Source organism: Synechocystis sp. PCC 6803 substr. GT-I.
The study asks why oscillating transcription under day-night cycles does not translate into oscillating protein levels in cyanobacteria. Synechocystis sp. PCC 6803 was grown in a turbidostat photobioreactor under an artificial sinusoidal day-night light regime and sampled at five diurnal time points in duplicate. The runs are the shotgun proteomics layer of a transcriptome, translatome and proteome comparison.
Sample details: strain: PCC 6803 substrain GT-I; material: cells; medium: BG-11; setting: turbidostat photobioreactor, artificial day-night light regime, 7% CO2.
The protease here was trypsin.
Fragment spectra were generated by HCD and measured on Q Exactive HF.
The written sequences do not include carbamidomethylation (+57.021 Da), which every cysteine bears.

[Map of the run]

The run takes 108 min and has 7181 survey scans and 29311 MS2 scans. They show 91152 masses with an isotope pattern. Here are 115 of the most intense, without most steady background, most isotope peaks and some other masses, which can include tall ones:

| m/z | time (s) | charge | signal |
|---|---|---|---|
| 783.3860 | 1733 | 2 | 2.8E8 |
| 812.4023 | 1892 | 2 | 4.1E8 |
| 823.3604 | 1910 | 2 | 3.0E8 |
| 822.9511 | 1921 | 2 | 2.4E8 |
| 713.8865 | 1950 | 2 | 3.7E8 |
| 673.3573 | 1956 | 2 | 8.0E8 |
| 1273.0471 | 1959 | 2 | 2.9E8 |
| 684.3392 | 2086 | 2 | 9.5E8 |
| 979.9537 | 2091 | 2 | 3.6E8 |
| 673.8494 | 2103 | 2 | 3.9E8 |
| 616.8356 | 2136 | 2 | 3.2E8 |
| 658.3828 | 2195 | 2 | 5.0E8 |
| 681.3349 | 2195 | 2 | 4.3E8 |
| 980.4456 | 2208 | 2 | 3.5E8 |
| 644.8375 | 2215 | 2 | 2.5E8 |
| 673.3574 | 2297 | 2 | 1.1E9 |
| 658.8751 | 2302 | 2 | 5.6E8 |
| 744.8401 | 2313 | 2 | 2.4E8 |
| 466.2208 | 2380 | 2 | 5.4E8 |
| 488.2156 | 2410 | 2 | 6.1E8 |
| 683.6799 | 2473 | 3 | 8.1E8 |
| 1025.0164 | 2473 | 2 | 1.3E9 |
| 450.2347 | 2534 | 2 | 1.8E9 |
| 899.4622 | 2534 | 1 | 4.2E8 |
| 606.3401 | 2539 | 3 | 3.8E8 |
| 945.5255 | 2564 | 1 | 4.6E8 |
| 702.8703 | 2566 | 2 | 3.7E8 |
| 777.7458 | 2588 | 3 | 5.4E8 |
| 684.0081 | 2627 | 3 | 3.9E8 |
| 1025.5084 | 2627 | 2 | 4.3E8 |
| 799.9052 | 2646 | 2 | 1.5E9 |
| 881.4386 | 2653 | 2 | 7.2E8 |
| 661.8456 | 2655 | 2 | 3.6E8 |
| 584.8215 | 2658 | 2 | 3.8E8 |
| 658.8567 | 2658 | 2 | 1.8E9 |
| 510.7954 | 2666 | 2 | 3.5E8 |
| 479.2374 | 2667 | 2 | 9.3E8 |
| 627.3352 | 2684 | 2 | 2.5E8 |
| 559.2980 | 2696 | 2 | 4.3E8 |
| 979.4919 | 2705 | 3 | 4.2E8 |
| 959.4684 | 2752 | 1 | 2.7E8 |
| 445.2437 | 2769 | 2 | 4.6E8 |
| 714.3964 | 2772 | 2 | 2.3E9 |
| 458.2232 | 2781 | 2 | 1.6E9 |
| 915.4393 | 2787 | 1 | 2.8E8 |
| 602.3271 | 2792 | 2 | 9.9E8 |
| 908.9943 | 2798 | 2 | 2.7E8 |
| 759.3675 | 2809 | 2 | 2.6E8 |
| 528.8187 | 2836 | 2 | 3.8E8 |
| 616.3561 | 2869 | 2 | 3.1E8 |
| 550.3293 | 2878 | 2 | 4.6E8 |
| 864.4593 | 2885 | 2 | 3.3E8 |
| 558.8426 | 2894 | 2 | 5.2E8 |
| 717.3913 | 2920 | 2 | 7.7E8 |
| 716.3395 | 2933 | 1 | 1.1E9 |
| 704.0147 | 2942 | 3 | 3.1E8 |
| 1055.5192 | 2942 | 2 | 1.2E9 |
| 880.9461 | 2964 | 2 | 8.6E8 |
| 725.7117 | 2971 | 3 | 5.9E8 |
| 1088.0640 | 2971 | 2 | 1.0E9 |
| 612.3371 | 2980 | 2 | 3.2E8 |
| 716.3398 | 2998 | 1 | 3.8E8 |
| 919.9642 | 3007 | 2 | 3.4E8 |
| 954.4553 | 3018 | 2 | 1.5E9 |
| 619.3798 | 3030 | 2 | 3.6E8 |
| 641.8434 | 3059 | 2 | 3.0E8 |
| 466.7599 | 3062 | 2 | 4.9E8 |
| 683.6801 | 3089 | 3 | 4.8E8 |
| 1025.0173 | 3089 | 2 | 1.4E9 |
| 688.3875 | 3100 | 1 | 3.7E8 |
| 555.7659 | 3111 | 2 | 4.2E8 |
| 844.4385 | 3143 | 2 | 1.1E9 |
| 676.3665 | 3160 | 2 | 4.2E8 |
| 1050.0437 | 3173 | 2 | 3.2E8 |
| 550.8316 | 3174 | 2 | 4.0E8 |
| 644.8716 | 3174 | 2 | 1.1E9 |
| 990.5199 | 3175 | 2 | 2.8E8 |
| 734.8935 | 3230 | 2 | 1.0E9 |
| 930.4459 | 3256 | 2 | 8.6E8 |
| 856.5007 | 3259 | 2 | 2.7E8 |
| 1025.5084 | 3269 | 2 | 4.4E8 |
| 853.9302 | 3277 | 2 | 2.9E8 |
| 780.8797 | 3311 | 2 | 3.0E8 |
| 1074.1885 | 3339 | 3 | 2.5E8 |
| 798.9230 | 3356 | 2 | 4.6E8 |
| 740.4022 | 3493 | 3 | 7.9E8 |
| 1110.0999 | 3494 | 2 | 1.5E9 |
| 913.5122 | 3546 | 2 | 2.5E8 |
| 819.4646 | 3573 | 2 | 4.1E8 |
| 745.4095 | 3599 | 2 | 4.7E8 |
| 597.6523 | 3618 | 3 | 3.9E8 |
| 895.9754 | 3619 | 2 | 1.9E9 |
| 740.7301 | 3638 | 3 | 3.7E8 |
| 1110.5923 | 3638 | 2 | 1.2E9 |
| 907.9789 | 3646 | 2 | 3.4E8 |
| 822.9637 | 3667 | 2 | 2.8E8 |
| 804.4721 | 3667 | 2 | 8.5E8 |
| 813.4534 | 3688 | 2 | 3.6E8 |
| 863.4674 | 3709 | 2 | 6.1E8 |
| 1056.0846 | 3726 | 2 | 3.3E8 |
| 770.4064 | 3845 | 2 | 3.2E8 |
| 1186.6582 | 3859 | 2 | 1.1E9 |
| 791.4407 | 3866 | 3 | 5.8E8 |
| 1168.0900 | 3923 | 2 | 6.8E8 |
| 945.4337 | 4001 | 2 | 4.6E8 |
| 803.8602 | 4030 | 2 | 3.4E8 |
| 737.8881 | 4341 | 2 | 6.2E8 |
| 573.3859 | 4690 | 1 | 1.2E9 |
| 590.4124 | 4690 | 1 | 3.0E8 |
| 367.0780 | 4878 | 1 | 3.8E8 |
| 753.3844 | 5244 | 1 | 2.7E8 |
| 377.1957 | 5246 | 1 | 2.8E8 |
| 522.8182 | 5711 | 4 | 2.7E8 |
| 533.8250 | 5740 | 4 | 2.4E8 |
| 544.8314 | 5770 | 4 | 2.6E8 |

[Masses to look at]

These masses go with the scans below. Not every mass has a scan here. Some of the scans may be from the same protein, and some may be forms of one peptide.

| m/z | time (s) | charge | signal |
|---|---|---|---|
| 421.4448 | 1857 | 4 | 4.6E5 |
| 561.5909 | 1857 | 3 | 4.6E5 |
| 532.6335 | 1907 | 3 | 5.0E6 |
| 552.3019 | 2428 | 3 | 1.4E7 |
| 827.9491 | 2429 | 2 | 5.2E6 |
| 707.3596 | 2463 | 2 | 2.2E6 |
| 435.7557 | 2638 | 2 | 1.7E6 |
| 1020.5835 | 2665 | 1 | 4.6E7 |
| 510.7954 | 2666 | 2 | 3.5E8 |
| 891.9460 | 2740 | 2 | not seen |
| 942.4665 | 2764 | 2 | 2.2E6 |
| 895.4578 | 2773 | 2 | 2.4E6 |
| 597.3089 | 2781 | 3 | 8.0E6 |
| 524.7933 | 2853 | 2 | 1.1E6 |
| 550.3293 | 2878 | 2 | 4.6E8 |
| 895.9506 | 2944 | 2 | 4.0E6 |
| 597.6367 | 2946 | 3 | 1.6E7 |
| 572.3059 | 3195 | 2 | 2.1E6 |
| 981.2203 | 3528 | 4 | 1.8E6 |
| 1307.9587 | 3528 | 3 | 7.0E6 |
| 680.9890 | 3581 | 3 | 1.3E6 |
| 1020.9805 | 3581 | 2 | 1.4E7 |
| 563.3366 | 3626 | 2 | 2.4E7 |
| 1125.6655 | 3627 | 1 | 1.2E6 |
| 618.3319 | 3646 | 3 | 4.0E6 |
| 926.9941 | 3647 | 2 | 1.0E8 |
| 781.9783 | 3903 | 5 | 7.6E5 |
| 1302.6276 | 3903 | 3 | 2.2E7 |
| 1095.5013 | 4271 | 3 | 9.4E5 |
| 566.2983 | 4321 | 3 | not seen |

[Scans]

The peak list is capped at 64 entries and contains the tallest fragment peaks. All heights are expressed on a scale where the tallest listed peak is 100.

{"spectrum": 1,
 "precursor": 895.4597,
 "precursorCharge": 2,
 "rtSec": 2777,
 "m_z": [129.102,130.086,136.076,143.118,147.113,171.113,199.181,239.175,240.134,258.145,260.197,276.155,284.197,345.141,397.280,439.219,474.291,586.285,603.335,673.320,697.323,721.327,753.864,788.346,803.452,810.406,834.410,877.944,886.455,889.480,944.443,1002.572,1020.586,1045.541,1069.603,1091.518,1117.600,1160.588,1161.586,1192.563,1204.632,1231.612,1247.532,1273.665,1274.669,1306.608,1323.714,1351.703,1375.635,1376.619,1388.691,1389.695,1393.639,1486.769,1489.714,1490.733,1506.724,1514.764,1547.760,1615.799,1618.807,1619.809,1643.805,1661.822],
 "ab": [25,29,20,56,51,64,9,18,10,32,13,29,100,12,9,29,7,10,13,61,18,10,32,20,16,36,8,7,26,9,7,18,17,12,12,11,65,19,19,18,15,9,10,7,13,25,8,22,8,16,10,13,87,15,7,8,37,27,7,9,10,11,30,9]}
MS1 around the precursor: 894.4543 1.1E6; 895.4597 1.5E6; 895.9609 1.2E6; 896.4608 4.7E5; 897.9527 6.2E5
Peak labels: 129.102 y1-H2O; 130.086 y1-NH3; 136.076 immonium Y; 143.118 a2; 147.113 y1; 171.113 b2; 258.145 y2-H2O; 276.155 y2; 284.197 b3; 397.280 b4; 439.219 y3; 586.285 y4; 673.320 y5; 697.323 y11²⁺; 753.864 y12²⁺; 788.346 y6; 810.406 y13²⁺; 886.455 prec-H2O²⁺; 944.443 y7; 1002.572 b9; 1091.518 y8; 1117.600 b10; 1192.563 y9; 1204.632 b11; 1306.608 y10; 1323.714 a12; 1351.703 b12; 1375.635 y11-H2O; 1376.619 y11-NH3; 1393.639 y11; 1486.769 a13; 1506.724 y12; 1514.764 b13; 1619.809 y13; 1643.805 b14
Peptide call: GLLLSNTFRN(deam)SFYEK
Probability correct: 99%
Source protein: Phycobilisome rod-core linker polypeptide CpcG (cpcG, P73093)

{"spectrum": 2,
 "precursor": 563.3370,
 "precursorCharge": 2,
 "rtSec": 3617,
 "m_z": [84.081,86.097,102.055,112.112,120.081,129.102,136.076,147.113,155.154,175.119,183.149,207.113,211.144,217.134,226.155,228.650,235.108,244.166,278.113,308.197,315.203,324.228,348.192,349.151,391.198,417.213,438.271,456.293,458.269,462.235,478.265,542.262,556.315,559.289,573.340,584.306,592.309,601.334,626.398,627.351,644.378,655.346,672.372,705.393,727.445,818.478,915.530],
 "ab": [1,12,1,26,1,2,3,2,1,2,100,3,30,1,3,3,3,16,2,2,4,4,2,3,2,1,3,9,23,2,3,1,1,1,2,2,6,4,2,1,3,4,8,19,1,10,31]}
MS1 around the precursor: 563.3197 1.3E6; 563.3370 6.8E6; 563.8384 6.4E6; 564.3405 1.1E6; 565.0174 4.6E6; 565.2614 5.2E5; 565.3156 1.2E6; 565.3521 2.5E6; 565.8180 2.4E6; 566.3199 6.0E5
Peak labels: 84.081 immonium K-NH3; 86.097 immonium L/I; 129.102 y1-H2O; 136.076 immonium Y; 147.113 y1; 183.149 a2; 207.113 internal-YA-CO; 211.144 b2; 226.155 y2-H2O; 235.108 internal-YA; 244.166 y2; 278.113 internal-NY; 308.197 b3; 315.203 y3; 324.228 internal-LPL; 349.151 internal-NYA; 391.198 internal-LNY; 438.271 internal-PLLN; 458.269 y8²⁺; 462.235 internal-LNYA; 478.265 y4; 592.309 y5; 601.334 internal-PLLNY; 672.372 internal-PLLNYA; 705.393 y6; 818.478 y7; 915.530 y8
Peptide call: (+26)-ALPLLNYAPK
Probability correct: 85%
Competing matches: something else (prob. 15%)
Source protein: Phycobilisome rod-core linker polypeptide CpcG (cpcG, P73093)

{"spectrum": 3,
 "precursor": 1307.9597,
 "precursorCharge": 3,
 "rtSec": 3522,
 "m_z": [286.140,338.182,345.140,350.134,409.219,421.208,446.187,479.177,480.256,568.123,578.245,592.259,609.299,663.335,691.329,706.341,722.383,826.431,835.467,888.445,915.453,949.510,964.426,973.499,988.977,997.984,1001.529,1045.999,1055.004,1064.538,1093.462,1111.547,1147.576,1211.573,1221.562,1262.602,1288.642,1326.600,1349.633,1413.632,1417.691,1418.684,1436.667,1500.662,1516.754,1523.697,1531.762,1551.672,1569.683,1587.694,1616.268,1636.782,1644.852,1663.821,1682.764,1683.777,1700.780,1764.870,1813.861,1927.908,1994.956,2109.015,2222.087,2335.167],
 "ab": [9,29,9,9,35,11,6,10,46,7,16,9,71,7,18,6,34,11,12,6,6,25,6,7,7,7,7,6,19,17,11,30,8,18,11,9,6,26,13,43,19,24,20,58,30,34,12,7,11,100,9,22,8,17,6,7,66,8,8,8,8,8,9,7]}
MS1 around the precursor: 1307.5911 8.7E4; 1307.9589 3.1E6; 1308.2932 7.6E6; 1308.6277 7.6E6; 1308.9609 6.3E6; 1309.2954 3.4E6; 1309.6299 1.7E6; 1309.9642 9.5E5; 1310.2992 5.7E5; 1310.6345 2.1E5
Peak labels: 286.140 b3; 338.182 y2; 345.140 internal-TEN; 350.134 internal-EGY; 409.219 y3; 446.187 internal-TTEN; 479.177 internal-EGYE; 480.256 y4; 578.245 b5; 609.299 y5; 663.335 a6; 691.329 b6; 722.383 y6; 835.467 y7; 949.510 y8; 964.426 b9; 988.977 b18-H2O²⁺; 997.984 b18²⁺; 1045.999 b19-H2O²⁺; 1055.004 b19²⁺; 1064.538 y9; 1093.462 b10; 1111.547 b20²⁺; 1147.576 y10-CH4SO; 1211.573 y10; 1221.562 b11; 1262.602 y11-CH4SO; 1326.600 y11; 1349.633 y12-CH4SO; 1413.632 y12; 1417.691 b13; 1418.684 b13 isotope; 1436.667 y13-CH4SO; 1500.662 y13; 1516.754 b14; 1523.697 y14-CH4SO; 1569.683 y14-H2O; 1587.694 y14; 1616.268 y29²⁺; 1636.782 y15-CH4SO; 1663.821 b15; 1682.764 y15-H2O; 1683.777 y15-H2O isotope; 1700.780 y15; 1764.870 b16; 1813.861 y16; 1927.908 y17; 1994.956 b18; 2109.015 b19; 2222.087 b20; 2335.167 b21
Peptide call: VEGYEIGSEEKPVVFTTENILSSSDM(ox)DNLIEAAYR
Probability correct: 99%
Source protein: Phycobilisome rod-core linker polypeptide CpcG (cpcG, P73093)

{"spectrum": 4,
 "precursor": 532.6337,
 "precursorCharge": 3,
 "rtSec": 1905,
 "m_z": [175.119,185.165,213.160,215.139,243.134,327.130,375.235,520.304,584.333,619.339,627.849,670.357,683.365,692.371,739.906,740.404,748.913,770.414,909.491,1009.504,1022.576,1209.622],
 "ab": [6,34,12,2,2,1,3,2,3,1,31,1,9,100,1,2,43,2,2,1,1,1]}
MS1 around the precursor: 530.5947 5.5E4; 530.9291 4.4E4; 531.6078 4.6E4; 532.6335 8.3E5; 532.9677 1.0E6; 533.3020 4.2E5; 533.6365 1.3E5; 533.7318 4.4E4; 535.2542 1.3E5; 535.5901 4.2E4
Peak labels: 175.119 y1; 185.165 a2; 213.160 b2; 215.139 internal-IT; 243.134 internal-LE; 375.235 y3; 520.304 y9²⁺; 584.333 y10²⁺; 619.339 y11-NH3²⁺; 627.849 y11²⁺; 683.365 y12-H2O²⁺; 692.371 y12²⁺; 739.906 y13-H2O²⁺; 740.404 y13-NH3²⁺; 748.913 y13²⁺; 770.414 y7; 909.491 y8-NH3; 1022.576 y9-NH3
Peptide call: VLESQLRN(-nh3)GQITVR
Probability correct: 60%
Competing matches: VLESQLRNGQ(-nh3)ITVR (prob. 15%); something else (prob. 25%)
The doubt is over which residue is modified.
Source protein: Phycobilisome rod-core linker polypeptide CpcG (cpcG, P73093), if the peptide is right

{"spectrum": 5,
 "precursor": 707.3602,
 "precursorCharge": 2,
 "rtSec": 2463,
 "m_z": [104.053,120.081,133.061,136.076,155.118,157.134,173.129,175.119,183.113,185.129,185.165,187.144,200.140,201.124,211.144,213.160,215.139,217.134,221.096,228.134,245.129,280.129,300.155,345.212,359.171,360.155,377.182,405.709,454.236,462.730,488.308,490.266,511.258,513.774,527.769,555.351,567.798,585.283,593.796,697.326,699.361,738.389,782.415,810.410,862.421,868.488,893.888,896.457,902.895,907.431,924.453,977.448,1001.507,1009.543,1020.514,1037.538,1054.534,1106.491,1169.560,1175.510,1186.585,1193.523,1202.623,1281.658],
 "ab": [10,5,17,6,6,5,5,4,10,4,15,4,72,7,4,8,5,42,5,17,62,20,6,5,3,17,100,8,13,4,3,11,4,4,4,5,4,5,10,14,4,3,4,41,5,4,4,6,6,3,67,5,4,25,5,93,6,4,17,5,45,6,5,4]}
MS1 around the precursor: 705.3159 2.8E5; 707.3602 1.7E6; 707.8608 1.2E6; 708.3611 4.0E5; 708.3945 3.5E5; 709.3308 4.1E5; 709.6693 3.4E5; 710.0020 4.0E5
Peak labels: 120.081 immonium F; 133.061 y1; 200.140 a2; 211.144 internal-LP; 217.134 internal-PF-CO; 228.134 b2; 245.129 internal-PF; 280.129 y2; 300.155 internal-GEL; 359.171 y3-H2O; 360.155 y3-NH3; 377.182 y3; 462.730 b9²⁺; 490.266 y4; 511.258 internal-PGREA; 567.798 b11²⁺; 585.283 y11-NH3²⁺; 593.796 y11²⁺; 738.389 b7; 896.457 a9; 907.431 b9-NH3; 924.453 b9; 1009.543 a10; 1020.514 b10-NH3; 1037.538 b10; 1169.560 y11-NH3; 1186.585 y11; 1281.658 b12
Peptide call: NLPGREAGELPFN
Probability correct: 99%
Source protein: Phycobilisome rod-core linker polypeptide CpcG (cpcG, P73093)

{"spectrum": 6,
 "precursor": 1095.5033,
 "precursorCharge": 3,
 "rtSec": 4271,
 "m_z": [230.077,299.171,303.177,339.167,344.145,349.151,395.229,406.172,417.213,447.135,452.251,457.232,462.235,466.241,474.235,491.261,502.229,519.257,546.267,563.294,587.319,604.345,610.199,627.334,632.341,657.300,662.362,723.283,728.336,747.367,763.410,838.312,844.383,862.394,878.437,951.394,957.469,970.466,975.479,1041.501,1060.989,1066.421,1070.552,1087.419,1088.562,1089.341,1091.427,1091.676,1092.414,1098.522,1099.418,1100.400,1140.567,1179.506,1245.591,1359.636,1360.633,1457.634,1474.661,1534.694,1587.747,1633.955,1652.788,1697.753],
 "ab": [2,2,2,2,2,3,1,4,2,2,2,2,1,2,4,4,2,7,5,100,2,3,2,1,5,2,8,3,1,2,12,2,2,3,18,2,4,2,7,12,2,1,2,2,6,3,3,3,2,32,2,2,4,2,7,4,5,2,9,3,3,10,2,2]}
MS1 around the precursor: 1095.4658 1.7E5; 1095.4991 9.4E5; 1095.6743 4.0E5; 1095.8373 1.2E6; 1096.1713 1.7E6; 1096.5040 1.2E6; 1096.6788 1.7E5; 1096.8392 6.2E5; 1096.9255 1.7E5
Peak labels: 230.077 internal-N(deam)N; 299.171 internal-QGL; 303.177 y2; 344.145 internal-IDD; 349.151 b3; 406.172 b4; 447.135 internal-N(deam)SDE; 457.232 internal-LIDD; 462.235 internal-YQGL; 466.241 y3; 491.261 a5; 502.229 b5-NH3; 519.257 b5; 546.267 y4-NH3; 563.294 y4; 604.345 a6; 632.341 b6; 662.362 y5; 747.367 b7; 763.410 y6; 844.383 b8-H2O; 862.394 b8; 878.437 y7; 957.469 b9-H2O; 975.479 b9; 1041.501 y8; 1070.552 b10-H2O; 1088.562 b10; 1098.522 y9; 1245.591 y10; 1359.636 y11; 1360.633 y11 isotope; 1457.634 y12-NH3; 1474.661 y12; 1534.694 b14; 1587.747 y13; 1697.753 b15
Peptide call: GYQGLIDDLLN(deam)SDEYLN(deam)NFGYDTVPYQR
Probability correct: 70%
Competing matches: GYQGLIDDLLN(deam)SDEYLNN(deam)FGYDTVPYQR (prob. 25%)
The doubt is over which residue is modified.
Source protein: Phycobilisome rod-core linker polypeptide CpcG (cpcG, P73093)

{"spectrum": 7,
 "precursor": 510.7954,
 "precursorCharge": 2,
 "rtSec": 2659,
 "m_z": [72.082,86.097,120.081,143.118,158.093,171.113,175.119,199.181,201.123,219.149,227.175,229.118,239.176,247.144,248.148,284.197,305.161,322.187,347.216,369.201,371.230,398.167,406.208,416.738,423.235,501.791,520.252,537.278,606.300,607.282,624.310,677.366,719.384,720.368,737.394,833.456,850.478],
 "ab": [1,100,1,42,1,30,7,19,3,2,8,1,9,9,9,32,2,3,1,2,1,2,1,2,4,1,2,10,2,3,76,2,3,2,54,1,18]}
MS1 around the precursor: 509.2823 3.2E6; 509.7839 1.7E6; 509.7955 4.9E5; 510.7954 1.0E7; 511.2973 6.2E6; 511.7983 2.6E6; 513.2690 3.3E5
Relative to scan 1, this peptide measures about 769.33 Da lighter. Shared peaks include scan 1's b2 and b3. Moved by the same mass: that scan's y7 to 175.119 (y1 here), y8 to 322.187 (y2 here), y9 to 423.235 (y3 here), y10 to 537.278 (y4 here), y11 to 624.310 (y5 here).
Peak labels: 86.097 immonium L/I; 120.081 immonium F; 143.118 a2; 158.093 y1-NH3; 171.113 b2; 175.119 y1; 199.181 internal-LL-CO; 201.123 internal-LS; 227.175 internal-LL; 284.197 b3; 305.161 y2-NH3; 322.187 y2; 369.201 y6²⁺; 406.208 y3-NH3; 416.738 y7-H2O²⁺; 423.235 y3; 501.791 prec-H2O²⁺; 520.252 y4-NH3; 537.278 y4; 606.300 y5-H2O; 607.282 y5-NH3; 624.310 y5; 719.384 y6-H2O; 720.368 y6-NH3; 737.394 y6; 833.456 y7-NH3; 850.478 y7
Peptide call: GLLLSNTFR
Probability correct: 99%
Source protein: Phycobilisome rod-core linker polypeptide CpcG (cpcG, P73093)

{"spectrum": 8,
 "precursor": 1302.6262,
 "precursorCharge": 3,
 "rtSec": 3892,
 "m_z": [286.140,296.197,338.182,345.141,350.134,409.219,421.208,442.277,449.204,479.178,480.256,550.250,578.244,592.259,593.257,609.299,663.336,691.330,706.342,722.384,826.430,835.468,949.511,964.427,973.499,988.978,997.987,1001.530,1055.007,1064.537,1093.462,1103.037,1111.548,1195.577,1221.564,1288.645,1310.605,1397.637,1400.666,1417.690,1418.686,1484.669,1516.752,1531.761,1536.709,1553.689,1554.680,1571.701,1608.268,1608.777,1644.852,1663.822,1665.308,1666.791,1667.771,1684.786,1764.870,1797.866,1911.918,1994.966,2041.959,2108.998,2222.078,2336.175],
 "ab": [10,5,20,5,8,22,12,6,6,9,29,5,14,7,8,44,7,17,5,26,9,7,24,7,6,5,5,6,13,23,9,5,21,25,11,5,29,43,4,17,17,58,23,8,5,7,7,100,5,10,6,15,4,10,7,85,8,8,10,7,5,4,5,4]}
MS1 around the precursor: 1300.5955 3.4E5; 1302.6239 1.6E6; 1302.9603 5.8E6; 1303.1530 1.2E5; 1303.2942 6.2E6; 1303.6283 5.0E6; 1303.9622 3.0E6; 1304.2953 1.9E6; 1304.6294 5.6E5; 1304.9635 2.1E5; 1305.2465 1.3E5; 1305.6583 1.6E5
Against scan 3, the neutral mass is about 16.00 Da lighter. The peaks in common include that scan's y2, y3, y4, y5, y6, y7, y8 and y9. Moved by the same mass: that scan's y10 to 1195.577, y11 to 1310.605, y12 to 1397.637, y13 to 1484.669, y14 to 1571.701.
Peak labels: 286.140 b3; 296.197 internal-PVV; 338.182 y2; 345.141 internal-TEN; 350.134 internal-EGY; 409.219 y3; 421.208 a4; 449.204 b4; 479.178 internal-EGYE; 480.256 y4; 550.250 a5; 578.244 b5; 609.299 y5; 663.336 a6; 691.330 b6; 722.384 y6; 835.468 y7; 949.511 y8; 964.427 b9; 988.978 b18-H2O²⁺; 997.987 b18²⁺; 1055.007 b19²⁺; 1064.537 y9; 1093.462 b10; 1103.037 b20-NH3²⁺; 1111.548 b20²⁺; 1195.577 y10; 1221.564 b11; 1310.605 y11; 1397.637 y12; 1400.666 b13-NH3; 1417.690 b13; 1418.686 b13 isotope; 1484.669 y13; 1516.752 b14; 1553.689 y14-H2O; 1554.680 y14-NH3; 1571.701 y14; 1608.268 y29²⁺; 1608.777 y29²⁺ isotope; 1663.822 b15; 1667.771 y15-NH3; 1684.786 y15; 1764.870 b16; 1797.866 y16; 1911.918 y17; 1994.966 b18; 2108.998 b19; 2222.078 b20
Peptide call: VEGYEIGSEEKPVVFTTENILSSSDMDNLIEAAYR
Probability correct: 99%
Source protein: Phycobilisome rod-core linker polypeptide CpcG (cpcG, P73093)

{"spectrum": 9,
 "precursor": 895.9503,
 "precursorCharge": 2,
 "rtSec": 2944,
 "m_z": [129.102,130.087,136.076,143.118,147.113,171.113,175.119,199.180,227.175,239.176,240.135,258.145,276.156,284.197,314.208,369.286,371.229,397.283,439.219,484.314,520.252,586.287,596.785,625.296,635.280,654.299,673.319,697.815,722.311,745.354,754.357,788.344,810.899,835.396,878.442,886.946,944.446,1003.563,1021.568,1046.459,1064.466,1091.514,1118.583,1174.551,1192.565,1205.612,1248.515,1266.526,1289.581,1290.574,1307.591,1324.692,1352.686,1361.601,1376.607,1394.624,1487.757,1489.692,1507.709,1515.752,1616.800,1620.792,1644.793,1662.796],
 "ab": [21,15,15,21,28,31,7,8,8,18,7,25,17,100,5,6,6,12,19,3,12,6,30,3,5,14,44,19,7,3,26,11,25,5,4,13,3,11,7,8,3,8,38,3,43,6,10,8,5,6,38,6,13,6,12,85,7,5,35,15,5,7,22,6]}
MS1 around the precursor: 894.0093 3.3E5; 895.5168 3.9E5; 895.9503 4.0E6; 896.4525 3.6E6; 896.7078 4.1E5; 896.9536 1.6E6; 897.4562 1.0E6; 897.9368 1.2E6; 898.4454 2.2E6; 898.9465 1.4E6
Compared with scan 1, the neutral mass is about 0.98 Da heavier. Recurring here: scan 1's y2, y3, y4, y5, y6, y7, y8 and y9. Shifted by that mass: that scan's b9 to 1003.563, b10 to 1118.583, b11 to 1205.612, b12 to 1352.686, b13 to 1515.752.
Peak labels: 129.102 y1-H2O; 130.087 y1-NH3; 136.076 immonium Y; 143.118 a2; 147.113 y1; 171.113 b2; 199.180 internal-LL-CO; 227.175 internal-LL; 258.145 y2-H2O; 276.156 y2; 284.197 b3; 314.208 internal-LLS; 369.286 a4; 397.283 b4; 439.219 y3; 484.314 b5; 520.252 internal-N(deam)TFR; 586.287 y4; 596.785 y9²⁺; 654.299 y10²⁺; 673.319 y5; 697.815 y11²⁺; 745.354 y12-H2O²⁺; 754.357 y12²⁺; 788.344 y6; 810.899 y13²⁺; 886.946 prec-H2O²⁺; 944.446 y7; 1003.563 b9; 1091.514 y8; 1118.583 b10; 1174.551 y9-H2O; 1192.565 y9; 1205.612 b11; 1289.581 y10-H2O; 1290.574 y10-NH3; 1307.591 y10; 1324.692 a12; 1352.686 b12; 1376.607 y11-H2O; 1394.624 y11; 1487.757 a13; 1489.692 y12-H2O; 1507.709 y12; 1515.752 b13; 1616.800 a14; 1620.792 y13; 1644.793 b14
Peptide call: GLLLSN(deam)TFRN(deam)SFYEK
Probability correct: 99%
Source protein: Phycobilisome rod-core linker polypeptide CpcG (cpcG, P73093)

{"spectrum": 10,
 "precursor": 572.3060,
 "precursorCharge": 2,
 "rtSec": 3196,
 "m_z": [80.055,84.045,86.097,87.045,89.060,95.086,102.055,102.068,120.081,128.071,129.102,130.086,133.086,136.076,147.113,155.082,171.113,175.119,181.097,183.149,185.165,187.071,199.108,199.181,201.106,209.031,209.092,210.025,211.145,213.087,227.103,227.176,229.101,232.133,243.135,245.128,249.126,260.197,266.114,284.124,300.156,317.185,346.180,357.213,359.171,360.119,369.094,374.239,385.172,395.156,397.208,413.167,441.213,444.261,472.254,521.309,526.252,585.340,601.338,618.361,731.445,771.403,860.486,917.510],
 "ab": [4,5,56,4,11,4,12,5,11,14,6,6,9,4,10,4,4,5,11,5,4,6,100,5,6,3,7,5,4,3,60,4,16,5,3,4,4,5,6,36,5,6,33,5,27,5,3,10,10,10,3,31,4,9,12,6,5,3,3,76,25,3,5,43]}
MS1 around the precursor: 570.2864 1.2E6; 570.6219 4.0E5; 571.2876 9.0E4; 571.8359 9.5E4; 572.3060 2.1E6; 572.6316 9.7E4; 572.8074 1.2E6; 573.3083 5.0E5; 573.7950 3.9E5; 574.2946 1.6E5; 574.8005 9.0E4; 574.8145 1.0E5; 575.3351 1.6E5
Peak labels: 84.045 immonium E-H2O; 86.097 immonium L/I; 102.055 immonium E; 120.081 immonium F; 128.071 a1; 129.102 y1-H2O; 130.086 y1-NH3; 147.113 y1; 183.149 internal-LP-CO; 187.071 internal-GE; 199.108 a2; 209.092 b2-H2O; 211.145 internal-LP; 227.103 b2; 243.135 internal-EL; 245.128 internal-PF; 260.197 y2; 266.114 b3-H2O; 284.124 b3; 300.156 internal-GEL; 357.213 y3-NH3; 359.171 internal-PFN; 374.239 y3; 385.172 a4; 395.156 b4-H2O; 397.208 internal-GELP; 413.167 b4; 472.254 internal-LPFN; 521.309 y4; 526.252 b5; 601.338 y5-NH3; 618.361 y5; 731.445 y6; 860.486 y7; 917.510 y8
Peptide call: (+26)-EAGELPFNIK
Probability correct: 85%
Competing matches: something else (prob. 15%)
Source protein: Phycobilisome rod-core linker polypeptide CpcG (cpcG, P73093)

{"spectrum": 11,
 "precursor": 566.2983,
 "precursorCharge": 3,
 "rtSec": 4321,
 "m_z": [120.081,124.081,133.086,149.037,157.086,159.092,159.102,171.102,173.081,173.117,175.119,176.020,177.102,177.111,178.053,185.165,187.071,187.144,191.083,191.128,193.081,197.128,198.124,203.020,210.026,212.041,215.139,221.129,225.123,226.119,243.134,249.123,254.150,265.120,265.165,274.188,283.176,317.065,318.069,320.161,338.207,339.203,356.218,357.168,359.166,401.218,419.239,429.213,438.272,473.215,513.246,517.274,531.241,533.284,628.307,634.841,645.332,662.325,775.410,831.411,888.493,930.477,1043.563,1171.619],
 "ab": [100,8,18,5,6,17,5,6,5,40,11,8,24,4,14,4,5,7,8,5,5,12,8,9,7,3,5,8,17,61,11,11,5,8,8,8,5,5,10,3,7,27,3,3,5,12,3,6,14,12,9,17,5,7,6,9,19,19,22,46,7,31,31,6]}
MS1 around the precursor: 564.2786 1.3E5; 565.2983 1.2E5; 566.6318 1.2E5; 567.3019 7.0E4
Peak labels: 120.081 immonium F; 159.092 immonium W; 175.119 y1; 197.128 a2; 198.124 internal-PQ-CO; 225.123 b2; 226.119 internal-PQ; 254.150 a3; 265.120 b3-NH3; 274.188 y2; 339.203 internal-PQI; 401.218 a4; 429.213 b4; 438.272 internal-PQIV; 517.274 y4; 628.307 y5-NH3; 634.841 y10²⁺; 645.332 y5; 831.411 y6; 930.477 y7; 1043.563 y8; 1171.619 y9
Peptide call: (pyro)-QLGFPQIVWQNEVR
Probability correct: 99%
Source protein: Phycobilisome rod-core linker polypeptide CpcG (cpcG, P73093)

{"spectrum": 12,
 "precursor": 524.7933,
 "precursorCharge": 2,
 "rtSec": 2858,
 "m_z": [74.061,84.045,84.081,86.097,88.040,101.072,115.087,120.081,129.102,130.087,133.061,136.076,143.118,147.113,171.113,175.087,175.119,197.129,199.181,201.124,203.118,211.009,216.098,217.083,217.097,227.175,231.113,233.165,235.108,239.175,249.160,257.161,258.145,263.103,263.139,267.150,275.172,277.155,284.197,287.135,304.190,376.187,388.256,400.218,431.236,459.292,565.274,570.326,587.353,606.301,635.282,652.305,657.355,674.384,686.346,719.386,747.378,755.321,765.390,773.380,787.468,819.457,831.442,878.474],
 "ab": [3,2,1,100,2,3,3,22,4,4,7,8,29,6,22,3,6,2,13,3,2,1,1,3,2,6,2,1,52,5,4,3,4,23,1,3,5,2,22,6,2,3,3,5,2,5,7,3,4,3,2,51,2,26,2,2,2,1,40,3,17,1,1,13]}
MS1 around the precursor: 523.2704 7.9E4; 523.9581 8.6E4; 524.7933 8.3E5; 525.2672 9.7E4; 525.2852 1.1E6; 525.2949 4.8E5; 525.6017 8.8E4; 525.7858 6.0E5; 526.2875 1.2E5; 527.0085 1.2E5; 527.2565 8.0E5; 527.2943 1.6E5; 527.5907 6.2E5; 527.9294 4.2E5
Compared with scan 7, this peptide measures about 28.00 Da heavier. Recurring here: that scan's b2, b3 and y1. Moved by the same mass: scan 7's y4 to 565.274, y5 to 652.305, y6 to 765.390, y7 to 878.474.
Peak labels: 86.097 immonium L/I; 120.081 immonium F; 143.118 a2; 171.113 b2; 175.119 y1; 199.181 internal-LL-CO; 201.124 internal-LS; 227.175 internal-LL; 284.197 b3; 565.274 y4; 635.282 y5-NH3; 652.305 y5; 747.378 y6-H2O; 765.390 y6; 878.474 y7
Peptide call: GLLLSNT(fo)FR
Probability correct: 85%
Competing matches: something else (prob. 15%)
Source protein: Phycobilisome rod-core linker polypeptide CpcG (cpcG, P73093)

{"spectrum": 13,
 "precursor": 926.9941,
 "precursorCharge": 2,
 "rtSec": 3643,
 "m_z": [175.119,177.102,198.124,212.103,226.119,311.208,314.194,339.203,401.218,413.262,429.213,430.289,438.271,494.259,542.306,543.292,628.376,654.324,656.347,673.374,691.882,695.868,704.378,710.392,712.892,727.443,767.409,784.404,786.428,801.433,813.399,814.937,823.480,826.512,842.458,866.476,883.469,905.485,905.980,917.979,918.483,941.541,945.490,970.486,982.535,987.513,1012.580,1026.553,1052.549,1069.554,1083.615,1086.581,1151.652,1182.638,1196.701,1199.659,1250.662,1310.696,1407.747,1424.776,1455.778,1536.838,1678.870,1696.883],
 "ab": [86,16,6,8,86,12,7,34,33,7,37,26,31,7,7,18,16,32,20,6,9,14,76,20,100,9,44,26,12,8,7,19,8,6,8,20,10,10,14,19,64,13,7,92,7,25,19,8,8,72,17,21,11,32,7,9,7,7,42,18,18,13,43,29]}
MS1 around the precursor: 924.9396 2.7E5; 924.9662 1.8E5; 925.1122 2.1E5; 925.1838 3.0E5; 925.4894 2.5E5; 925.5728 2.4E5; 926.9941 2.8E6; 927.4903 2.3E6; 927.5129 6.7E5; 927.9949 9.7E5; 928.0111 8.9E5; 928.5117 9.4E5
Compared with scan 11, the neutral mass is about 156.10 Da heavier. Recurring here: scan 11's b4 and y1. Moved by the same mass: scan 11's y2 to 430.289 (y3 here), y4 to 673.374 (y5 here), y5 to 801.433 (y6 here), y6 to 987.513 (y7 here), y7 to 1086.581 (y8 here).
Peak labels: 175.119 y1; 198.124 internal-PQ-CO; 226.119 internal-PQ; 314.194 y2-NH3; 339.203 internal-PQI; 401.218 a4; 413.262 y3-NH3; 429.213 b4; 430.289 y3; 438.271 internal-PQIV; 494.259 y7²⁺; 542.306 y4-NH3; 654.324 b6; 656.347 y5-NH3; 673.374 y5; 704.378 y11-NH3²⁺; 712.892 y11²⁺; 767.409 b7; 784.404 y6-NH3; 786.428 y12²⁺; 801.433 y6; 814.937 y13²⁺; 866.476 b8; 918.483 prec-NH3²⁺; 970.486 y7-NH3; 987.513 y7; 1052.549 b9; 1069.554 y8-NH3; 1086.581 y8; 1182.638 y9-NH3; 1199.659 y9; 1310.696 y10-NH3; 1407.747 y11-NH3; 1424.776 y11; 1678.870 b14
Peptide call: (pyro)-QLGFPQIVWQNEVRR
Probability correct: 99%
Source protein: Phycobilisome rod-core linker polypeptide CpcG (cpcG, P73093)

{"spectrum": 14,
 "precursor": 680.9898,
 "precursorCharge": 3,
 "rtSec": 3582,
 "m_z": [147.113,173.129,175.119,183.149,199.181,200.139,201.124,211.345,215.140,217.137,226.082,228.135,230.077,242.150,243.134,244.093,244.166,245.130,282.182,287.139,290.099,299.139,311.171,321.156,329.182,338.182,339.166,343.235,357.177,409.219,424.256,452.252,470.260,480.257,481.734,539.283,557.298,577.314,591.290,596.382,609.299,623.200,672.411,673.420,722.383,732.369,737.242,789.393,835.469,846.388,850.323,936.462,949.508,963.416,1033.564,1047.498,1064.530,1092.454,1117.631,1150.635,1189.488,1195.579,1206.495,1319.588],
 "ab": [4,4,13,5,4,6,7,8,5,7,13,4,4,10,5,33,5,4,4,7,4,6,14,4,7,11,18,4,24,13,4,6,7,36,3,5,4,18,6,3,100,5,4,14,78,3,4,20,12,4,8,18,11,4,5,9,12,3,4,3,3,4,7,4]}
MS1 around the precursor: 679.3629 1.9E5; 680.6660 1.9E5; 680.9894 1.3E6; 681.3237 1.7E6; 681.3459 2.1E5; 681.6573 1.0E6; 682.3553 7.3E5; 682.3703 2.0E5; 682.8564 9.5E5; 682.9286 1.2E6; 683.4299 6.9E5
Against scan 8, the neutral mass is about 1864.91 Da lighter. Recurring here: scan 8's y3, y4, y5, y6, y7, y8, y9 and y10. Moved by the same mass: scan 8's b19 to 244.093 (b2 here), b20 to 357.177 (b3 here).
Peak labels: 173.129 internal-LS-CO; 175.119 y1; 200.139 internal-NI-CO; 201.124 internal-LS; 215.140 internal-IE-CO; 226.082 b2-H2O; 228.135 internal-NI; 230.077 internal-DN; 243.134 internal-IE; 244.093 b2; 290.099 internal-SSD; 321.156 y2-NH3; 329.182 a3; 338.182 y2; 339.166 b3-H2O; 357.177 b3; 409.219 y3; 452.252 b4-H2O; 470.260 b4; 480.257 y4; 539.283 b5-H2O; 557.298 b5; 591.290 y5-H2O; 609.299 y5; 722.383 y6; 835.469 y7; 846.388 b8; 949.508 y8; 1064.530 y9; 1092.454 b10; 1195.579 y10; 1206.495 b11; 1319.588 b12
Peptide call: ENILSSSDMDNLIEAAYR
Probability correct: 99%
Source protein: Phycobilisome rod-core linker polypeptide CpcG (cpcG, P73093)

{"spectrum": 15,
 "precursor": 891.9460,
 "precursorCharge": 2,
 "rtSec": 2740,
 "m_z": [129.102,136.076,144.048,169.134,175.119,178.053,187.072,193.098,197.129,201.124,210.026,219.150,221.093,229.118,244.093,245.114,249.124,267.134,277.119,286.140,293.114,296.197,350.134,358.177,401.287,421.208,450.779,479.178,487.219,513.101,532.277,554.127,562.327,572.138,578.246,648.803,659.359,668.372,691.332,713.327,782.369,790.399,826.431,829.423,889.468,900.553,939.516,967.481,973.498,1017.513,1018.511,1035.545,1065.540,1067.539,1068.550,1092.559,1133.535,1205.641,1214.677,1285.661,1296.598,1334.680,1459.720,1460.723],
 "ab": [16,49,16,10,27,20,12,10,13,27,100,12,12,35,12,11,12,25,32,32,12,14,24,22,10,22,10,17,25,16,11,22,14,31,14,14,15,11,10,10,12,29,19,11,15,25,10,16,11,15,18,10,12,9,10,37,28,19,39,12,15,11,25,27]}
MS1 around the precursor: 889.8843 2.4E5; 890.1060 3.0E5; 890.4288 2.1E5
Relative to scan 8, this peptide measures about 2122.98 Da lighter. Shared peaks include scan 8's b3, b5 and b6.
Peak labels: 136.076 immonium Y; 201.124 a2; 229.118 b2; 249.124 y2-H2O; 267.134 y2; 286.140 b3; 296.197 internal-PVV; 350.134 internal-EGY; 479.178 internal-EGYE; 562.327 y5; 578.246 b5; 691.332 b6; 1018.511 y9-NH3; 1035.545 y9; 1092.559 y10; 1205.641 y11; 1334.680 y12
Peptide call: VEGYEIGSEEKPVVFT
Probability correct: 99%
Source protein: Phycobilisome rod-core linker polypeptide CpcG (cpcG, P73093)

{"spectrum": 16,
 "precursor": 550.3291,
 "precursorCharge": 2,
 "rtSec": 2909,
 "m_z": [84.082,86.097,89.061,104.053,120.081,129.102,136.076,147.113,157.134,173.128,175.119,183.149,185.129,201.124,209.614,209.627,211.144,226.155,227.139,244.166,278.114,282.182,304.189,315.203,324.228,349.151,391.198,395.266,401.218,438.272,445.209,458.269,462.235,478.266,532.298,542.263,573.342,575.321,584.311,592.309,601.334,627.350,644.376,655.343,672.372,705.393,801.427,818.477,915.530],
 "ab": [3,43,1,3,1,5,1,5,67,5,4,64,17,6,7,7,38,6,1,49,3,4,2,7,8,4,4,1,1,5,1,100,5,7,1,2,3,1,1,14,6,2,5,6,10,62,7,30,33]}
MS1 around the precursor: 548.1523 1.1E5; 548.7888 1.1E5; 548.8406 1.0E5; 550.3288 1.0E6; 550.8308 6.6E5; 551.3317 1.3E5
Relative to scan 2, the neutral mass is about 26.02 Da lighter. Recurring here: that scan's y2, y3, y4, y5, y6, y7, y8 and y8²⁺. Moved by the same mass: that scan's b2 to 185.129, b3 to 282.182.
Peak labels: 84.082 immonium K-NH3; 86.097 immonium L/I; 129.102 y1-H2O; 136.076 immonium Y; 147.113 y1; 157.134 a2; 183.149 internal-LP-CO; 185.129 b2; 211.144 internal-LP; 226.155 y2-H2O; 227.139 y2-NH3; 244.166 y2; 278.114 internal-NY; 282.182 b3; 315.203 y3; 324.228 internal-LPL; 349.151 internal-NYA; 391.198 internal-LNY; 395.266 b4; 438.272 internal-PLLN; 458.269 y8²⁺; 462.235 internal-LNYA; 478.266 y4; 592.309 y5; 601.334 internal-PLLNY; 672.372 internal-PLLNYA; 705.393 y6; 818.477 y7; 915.530 y8
Peptide call: ALPLLNYAPK
Probability correct: 99%
Source protein: Phycobilisome rod-core linker polypeptide CpcG (cpcG, P73093)

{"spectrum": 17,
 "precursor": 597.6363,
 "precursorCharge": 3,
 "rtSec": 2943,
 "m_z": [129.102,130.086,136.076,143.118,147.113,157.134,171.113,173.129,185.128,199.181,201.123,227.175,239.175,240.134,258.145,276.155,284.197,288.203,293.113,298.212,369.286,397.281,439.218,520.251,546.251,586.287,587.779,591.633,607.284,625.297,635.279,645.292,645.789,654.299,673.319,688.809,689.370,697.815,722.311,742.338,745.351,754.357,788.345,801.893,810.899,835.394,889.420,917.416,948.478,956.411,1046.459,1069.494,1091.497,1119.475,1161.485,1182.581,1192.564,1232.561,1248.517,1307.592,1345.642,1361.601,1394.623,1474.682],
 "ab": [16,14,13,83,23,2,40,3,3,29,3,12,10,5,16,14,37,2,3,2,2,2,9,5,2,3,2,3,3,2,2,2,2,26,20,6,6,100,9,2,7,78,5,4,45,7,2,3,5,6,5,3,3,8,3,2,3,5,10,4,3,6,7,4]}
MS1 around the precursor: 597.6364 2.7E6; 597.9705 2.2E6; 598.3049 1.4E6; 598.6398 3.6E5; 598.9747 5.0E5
Same neutral mass as scan 9, in a different charge state and at about the same time. Shared peaks include that scan's y6, y9, y10, y10²⁺, y11, y11²⁺, y12²⁺ and y13²⁺.
Peak labels: 129.102 y1-H2O; 130.086 y1-NH3; 136.076 immonium Y; 143.118 a2; 147.113 y1; 171.113 b2; 173.129 internal-LS-CO; 199.181 internal-LL-CO; 201.123 internal-LS; 227.175 internal-LL; 258.145 y2-H2O; 276.155 y2; 284.197 b3; 293.113 internal-YE; 369.286 a4; 397.281 b4; 439.218 y3; 520.251 internal-N(deam)TFR; 586.287 y4; 587.779 y9-H2O²⁺; 591.633 prec-H2O³⁺; 645.292 y10-H2O²⁺; 645.789 y10-NH3²⁺; 654.299 y10²⁺; 673.319 y5; 688.809 y11-H2O²⁺; 697.815 y11²⁺; 745.351 y12-H2O²⁺; 754.357 y12²⁺; 788.345 y6; 801.893 y13-H2O²⁺; 810.899 y13²⁺; 1192.564 y9; 1307.592 y10; 1394.623 y11
Peptide call: GLLLSN(deam)TFRN(deam)SFYEK
Probability correct: 99%
Source protein: Phycobilisome rod-core linker polypeptide CpcG (cpcG, P73093)

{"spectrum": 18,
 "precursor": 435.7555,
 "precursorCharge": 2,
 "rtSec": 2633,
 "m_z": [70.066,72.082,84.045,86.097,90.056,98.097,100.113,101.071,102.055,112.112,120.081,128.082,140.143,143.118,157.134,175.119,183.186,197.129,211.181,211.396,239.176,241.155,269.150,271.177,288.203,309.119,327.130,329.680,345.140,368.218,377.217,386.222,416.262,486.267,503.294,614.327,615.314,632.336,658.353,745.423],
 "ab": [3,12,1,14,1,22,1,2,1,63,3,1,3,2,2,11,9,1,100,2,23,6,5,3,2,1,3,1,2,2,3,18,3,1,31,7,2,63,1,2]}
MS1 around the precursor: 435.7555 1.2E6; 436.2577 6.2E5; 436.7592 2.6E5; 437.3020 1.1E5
Peak labels: 72.082 immonium V; 84.045 immonium E-H2O; 86.097 immonium L/I; 98.097 a1; 101.071 immonium Q; 102.055 immonium E; 175.119 y1; 211.181 a2; 239.176 b2; 271.177 y2-NH3; 288.203 y2; 327.130 internal-ESQ-H2O; 345.140 internal-ESQ; 368.218 b3; 416.262 y3; 486.267 y4-NH3; 503.294 y4; 614.327 y5-H2O; 615.314 y5-NH3; 632.336 y5; 745.423 y6
Peptide call: (+26)-VLESQLR
Probability correct: 85%
Competing matches: something else (prob. 15%)
Source protein: Phycobilisome rod-core linker polypeptide CpcG (cpcG, P73093)

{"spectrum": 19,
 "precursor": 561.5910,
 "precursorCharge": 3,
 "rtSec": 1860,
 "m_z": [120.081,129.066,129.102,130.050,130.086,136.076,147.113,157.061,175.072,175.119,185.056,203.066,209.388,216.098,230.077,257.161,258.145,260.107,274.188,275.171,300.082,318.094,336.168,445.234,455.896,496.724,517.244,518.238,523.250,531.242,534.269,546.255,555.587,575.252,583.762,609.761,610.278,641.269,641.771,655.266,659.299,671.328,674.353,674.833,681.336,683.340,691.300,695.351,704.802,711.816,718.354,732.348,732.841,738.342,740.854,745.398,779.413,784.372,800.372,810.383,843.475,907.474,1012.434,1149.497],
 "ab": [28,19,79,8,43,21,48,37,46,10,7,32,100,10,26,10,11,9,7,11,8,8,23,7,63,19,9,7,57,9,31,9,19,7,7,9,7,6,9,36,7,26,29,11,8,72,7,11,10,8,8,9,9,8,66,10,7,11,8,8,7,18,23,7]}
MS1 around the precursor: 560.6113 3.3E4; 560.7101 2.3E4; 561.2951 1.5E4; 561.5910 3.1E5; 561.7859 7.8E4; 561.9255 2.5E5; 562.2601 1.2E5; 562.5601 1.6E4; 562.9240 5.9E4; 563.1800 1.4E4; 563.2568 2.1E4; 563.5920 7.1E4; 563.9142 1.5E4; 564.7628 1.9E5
Peak labels: 120.081 immonium F; 129.102 y1-H2O; 130.086 y1-NH3; 136.076 immonium Y; 147.113 y1; 175.072 a2; 185.056 b2-H2O; 203.066 b2; 257.161 y2-H2O; 258.145 y2-NH3; 260.107 internal-CV; 275.171 y2; 300.082 b3-H2O; 318.094 b3; 336.168 y5²⁺; 455.896 y10³⁺; 517.244 y4-NH3; 523.250 y12³⁺; 534.269 y4; 555.587 prec-H2O³⁺; 575.252 b9²⁺; 655.266 b10²⁺; 671.328 y5; 674.833 y10-NH3²⁺; 683.340 y10²⁺; 704.802 b11²⁺; 740.854 y11²⁺; 784.372 y12²⁺; 800.372 y6; 1012.434 b8; 1149.497 b9
Peptide call: N(deam)SN(deam)YRFVEHCVQK
Probability correct: 99%
Source protein: Phycobilisome rod-core linker polypeptide CpcG (cpcG, P73093)

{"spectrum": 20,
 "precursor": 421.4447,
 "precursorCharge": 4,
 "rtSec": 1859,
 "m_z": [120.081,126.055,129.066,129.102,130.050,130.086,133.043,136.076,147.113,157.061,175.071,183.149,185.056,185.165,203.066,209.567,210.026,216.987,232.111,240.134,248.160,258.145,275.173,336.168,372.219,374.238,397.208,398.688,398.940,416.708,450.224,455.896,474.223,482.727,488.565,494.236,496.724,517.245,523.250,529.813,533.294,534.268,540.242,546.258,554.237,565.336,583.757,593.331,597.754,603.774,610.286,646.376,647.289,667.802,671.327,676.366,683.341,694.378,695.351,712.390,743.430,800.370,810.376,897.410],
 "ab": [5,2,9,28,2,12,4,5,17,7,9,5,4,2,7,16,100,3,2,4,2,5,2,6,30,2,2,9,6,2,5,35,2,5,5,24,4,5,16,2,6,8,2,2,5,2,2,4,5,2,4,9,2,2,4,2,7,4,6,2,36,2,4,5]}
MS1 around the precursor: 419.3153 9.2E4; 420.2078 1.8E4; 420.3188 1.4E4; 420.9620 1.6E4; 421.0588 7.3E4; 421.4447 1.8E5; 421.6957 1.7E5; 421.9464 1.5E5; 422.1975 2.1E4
The same neutral mass as scan 19, at another charge and at about the same time. Shared peaks include scan 19's y2, y4, y5, y5²⁺, y6, y10²⁺, y10³⁺ and y12³⁺.
Peak labels: 120.081 immonium F; 129.102 y1-H2O; 130.086 y1-NH3; 133.043 immonium C(cam); 136.076 immonium Y; 147.113 y1; 175.071 a2; 185.056 b2-H2O; 203.066 b2; 258.145 y2-NH3; 275.173 y2; 336.168 y5²⁺; 374.238 y3; 450.224 y7²⁺; 455.896 y10³⁺; 494.236 y11³⁺; 517.245 y4-NH3; 523.250 y12³⁺; 534.268 y4; 671.327 y5; 683.341 y10²⁺; 800.370 y6
Peptide call: N(deam)SN(deam)YRFVEHCVQK
Probability correct: 98%
Source protein: Phycobilisome rod-core linker polypeptide CpcG (cpcG, P73093)

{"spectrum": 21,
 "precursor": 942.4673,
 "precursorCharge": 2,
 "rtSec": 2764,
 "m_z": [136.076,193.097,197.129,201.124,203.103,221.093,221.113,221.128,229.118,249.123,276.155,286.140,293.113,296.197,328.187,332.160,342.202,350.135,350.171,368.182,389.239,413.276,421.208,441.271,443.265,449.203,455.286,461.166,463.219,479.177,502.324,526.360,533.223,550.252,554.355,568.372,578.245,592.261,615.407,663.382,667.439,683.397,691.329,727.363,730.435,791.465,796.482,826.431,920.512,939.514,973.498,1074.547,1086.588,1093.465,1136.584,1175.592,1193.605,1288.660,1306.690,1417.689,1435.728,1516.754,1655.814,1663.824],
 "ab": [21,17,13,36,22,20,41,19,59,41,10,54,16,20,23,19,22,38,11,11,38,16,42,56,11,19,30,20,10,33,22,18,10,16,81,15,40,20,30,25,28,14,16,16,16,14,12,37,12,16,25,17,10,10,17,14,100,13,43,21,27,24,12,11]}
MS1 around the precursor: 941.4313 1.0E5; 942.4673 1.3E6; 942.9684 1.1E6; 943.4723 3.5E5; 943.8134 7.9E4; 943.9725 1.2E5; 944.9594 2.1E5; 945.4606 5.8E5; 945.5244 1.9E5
Compared with scan 15, this peptide measures about 101.04 Da heavier. Recurring here: scan 15's b2, b3, b5 and b6. Moved by the same mass: that scan's y2 to 368.182 (y3 here), y9 to 1136.584 (y10 here), y10 to 1193.605 (y11 here), y11 to 1306.690 (y12 here), y12 to 1435.728 (y13 here).
Peak labels: 136.076 immonium Y; 193.097 internal-GY-CO; 197.129 internal-PV; 201.124 a2; 203.103 y2-H2O; 221.093 internal-GY; 221.113 y2; 221.128 internal-FT-CO; 229.118 b2; 249.123 internal-FT; 286.140 b3; 293.113 internal-YE; 296.197 internal-PVV; 350.135 internal-EGY; 350.171 y3-H2O; 368.182 y3; 421.208 a4; 443.265 internal-PVVF; 449.203 b4; 463.219 internal-GYEI; 479.177 internal-EGYE; 550.252 a5; 578.245 b5; 691.329 b6; 791.465 y7; 920.512 y8; 1093.465 b10; 1136.584 y10; 1175.592 y11-H2O; 1193.605 y11; 1306.690 y12; 1417.689 b13; 1435.728 y13; 1516.754 b14; 1655.814 y15; 1663.824 b15
Peptide call: VEGYEIGSEEKPVVFTT
Probability correct: 99%
Source protein: Phycobilisome rod-core linker polypeptide CpcG (cpcG, P73093)

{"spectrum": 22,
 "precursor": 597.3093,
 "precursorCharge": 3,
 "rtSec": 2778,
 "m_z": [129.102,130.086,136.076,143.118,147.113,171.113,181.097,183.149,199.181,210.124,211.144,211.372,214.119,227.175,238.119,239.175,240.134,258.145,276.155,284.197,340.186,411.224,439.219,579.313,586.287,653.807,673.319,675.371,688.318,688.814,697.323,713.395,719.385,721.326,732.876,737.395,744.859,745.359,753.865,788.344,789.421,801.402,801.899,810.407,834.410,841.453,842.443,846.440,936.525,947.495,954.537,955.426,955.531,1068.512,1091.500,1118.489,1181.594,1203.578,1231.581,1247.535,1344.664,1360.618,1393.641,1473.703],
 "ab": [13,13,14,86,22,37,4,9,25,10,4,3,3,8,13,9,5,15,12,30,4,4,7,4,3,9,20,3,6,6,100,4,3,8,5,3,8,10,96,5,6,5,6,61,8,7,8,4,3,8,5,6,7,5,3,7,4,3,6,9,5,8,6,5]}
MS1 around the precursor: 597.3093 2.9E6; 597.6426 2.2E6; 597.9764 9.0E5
Same neutral mass as scan 1, in a different charge state and at about the same time. The peaks in common include that scan's y3, y4, y5, y6, y11, y11²⁺, y12²⁺ and y13²⁺.
Peak labels: 129.102 y1-H2O; 130.086 y1-NH3; 136.076 immonium Y; 143.118 a2; 147.113 y1; 171.113 b2; 199.181 internal-LL-CO; 227.175 internal-LL; 258.145 y2-H2O; 276.155 y2; 284.197 b3; 439.219 y3; 586.287 y4; 653.807 y10²⁺; 673.319 y5; 688.318 y11-H2O²⁺; 688.814 y11-NH3²⁺; 697.323 y11²⁺; 744.859 y12-H2O²⁺; 745.359 y12-NH3²⁺; 753.865 y12²⁺; 788.344 y6; 801.402 y13-H2O²⁺; 801.899 y13-NH3²⁺; 810.407 y13²⁺; 1393.641 y11
Peptide call: GLLLSNTFRN(deam)SFYEK
Probability correct: 95%
Source protein: Phycobilisome rod-core linker polypeptide CpcG (cpcG, P73093)

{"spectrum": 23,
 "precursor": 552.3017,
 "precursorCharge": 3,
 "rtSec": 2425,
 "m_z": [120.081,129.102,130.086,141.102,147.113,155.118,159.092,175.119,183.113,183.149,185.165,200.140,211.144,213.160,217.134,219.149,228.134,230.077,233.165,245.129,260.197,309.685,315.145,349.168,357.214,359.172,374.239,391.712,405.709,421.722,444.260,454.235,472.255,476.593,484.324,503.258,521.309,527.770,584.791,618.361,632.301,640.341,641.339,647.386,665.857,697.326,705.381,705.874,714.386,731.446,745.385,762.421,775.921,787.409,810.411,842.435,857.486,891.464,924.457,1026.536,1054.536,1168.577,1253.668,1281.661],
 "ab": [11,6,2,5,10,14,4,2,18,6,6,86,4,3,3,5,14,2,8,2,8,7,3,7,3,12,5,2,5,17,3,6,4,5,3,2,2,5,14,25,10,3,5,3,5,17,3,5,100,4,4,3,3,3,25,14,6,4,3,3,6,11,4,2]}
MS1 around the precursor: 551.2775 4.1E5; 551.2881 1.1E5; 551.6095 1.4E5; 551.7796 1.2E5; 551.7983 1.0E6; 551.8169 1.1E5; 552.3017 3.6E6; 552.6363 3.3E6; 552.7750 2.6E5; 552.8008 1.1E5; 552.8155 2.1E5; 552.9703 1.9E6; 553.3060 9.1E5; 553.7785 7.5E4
Against scan 5, this peptide measures about 241.18 Da heavier. Recurring here: that scan's b2, b9 and b12. Moved by the same mass, divided by the ion's charge: scan 5's y1 to 374.239 (y3 here), y2 to 521.309 (y4 here), y3 to 618.361 (y5 here), y4 to 731.446 (y6 here), y11²⁺ to 714.386 (y13²⁺ here).
Peak labels: 120.081 immonium F; 129.102 y1-H2O; 130.086 y1-NH3; 147.113 y1; 183.149 internal-LP-CO; 200.140 a2; 211.144 internal-LP; 217.134 internal-PF-CO; 228.134 b2; 245.129 internal-PF; 260.197 y2; 309.685 y5²⁺; 357.214 y3-NH3; 359.172 internal-PFN; 374.239 y3; 472.255 internal-LPFN; 476.593 y13³⁺; 521.309 y4; 618.361 y5; 641.339 b12²⁺; 665.857 y12²⁺; 705.381 y13-H2O²⁺; 705.874 y13-NH3²⁺; 714.386 y13²⁺; 731.446 y6; 762.421 y14-NH3²⁺; 924.457 b9; 1253.668 a12; 1281.661 b12
Peptide call: NLPGREAGELPFNIK
Probability correct: 99%
Source protein: Phycobilisome rod-core linker polypeptide CpcG (cpcG, P73093)

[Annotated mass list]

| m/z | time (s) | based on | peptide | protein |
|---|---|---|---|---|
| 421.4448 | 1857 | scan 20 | N(deam)SN(deam)YRFVEHCVQK | cpcG |
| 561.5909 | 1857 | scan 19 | N(deam)SN(deam)YRFVEHCVQK | cpcG |
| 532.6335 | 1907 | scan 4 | VLESQLRN(-nh3)GQITVR (uncertain) | cpcG, if the peptide is right |
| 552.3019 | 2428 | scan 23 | NLPGREAGELPFNIK | cpcG |
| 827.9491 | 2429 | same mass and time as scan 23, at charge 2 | NLPGREAGELPFNIK | cpcG |
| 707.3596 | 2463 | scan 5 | NLPGREAGELPFN | cpcG |
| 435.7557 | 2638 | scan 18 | (+26)-VLESQLR | cpcG |
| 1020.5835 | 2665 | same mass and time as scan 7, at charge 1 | GLLLSNTFR | cpcG |
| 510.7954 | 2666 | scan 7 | GLLLSNTFR | cpcG |
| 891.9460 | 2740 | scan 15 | VEGYEIGSEEKPVVFT | cpcG |
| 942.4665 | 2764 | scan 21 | VEGYEIGSEEKPVVFTT | cpcG |
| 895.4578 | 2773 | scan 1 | GLLLSNTFRN(deam)SFYEK | cpcG |
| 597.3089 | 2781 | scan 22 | GLLLSNTFRN(deam)SFYEK | cpcG |
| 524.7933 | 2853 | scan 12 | GLLLSNT(fo)FR | cpcG |
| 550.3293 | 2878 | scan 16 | ALPLLNYAPK | cpcG |
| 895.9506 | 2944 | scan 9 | GLLLSN(deam)TFRN(deam)SFYEK | cpcG |
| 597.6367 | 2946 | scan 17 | GLLLSN(deam)TFRN(deam)SFYEK | cpcG |
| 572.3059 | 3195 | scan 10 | (+26)-EAGELPFNIK | cpcG |
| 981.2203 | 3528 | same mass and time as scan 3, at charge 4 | VEGYEIGSEEKPVVFTTENILSSSDM(ox)DNLIEAAYR | cpcG |
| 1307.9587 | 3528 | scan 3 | VEGYEIGSEEKPVVFTTENILSSSDM(ox)DNLIEAAYR | cpcG |
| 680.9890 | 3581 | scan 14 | ENILSSSDMDNLIEAAYR | cpcG |
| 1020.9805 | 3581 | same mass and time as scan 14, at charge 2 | ENILSSSDMDNLIEAAYR | cpcG |
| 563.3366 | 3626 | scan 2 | (+26)-ALPLLNYAPK | cpcG |
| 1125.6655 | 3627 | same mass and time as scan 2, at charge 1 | (+26)-ALPLLNYAPK | cpcG |
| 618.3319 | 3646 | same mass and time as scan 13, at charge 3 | (pyro)-QLGFPQIVWQNEVRR | cpcG |
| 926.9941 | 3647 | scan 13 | (pyro)-QLGFPQIVWQNEVRR | cpcG |
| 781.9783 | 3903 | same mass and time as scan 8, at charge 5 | VEGYEIGSEEKPVVFTTENILSSSDMDNLIEAAYR | cpcG |
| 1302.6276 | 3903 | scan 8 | VEGYEIGSEEKPVVFTTENILSSSDMDNLIEAAYR | cpcG |
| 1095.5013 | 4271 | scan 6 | GYQGLIDDLLN(deam)SDEYLN(deam)NFGYDTVPYQR (site uncertain) | cpcG |
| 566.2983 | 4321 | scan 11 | (pyro)-QLGFPQIVWQNEVR | cpcG |

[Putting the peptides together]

- Scans 1, 2, 3, 5, 6, 7, 8, 9, 10, 11, 12, 13, 14, 15, 16, 17, 18, 19, 20, 21, 22 and 23: 15 peptides of Phycobilisome rod-core linker polypeptide CpcG (cpcG, P73093). These scans cover residues 2-11, 17-51, 65-71, 83-110, 133-160, 163-177 and 188-202 of its 249 residues. Scan 4 may belong here too.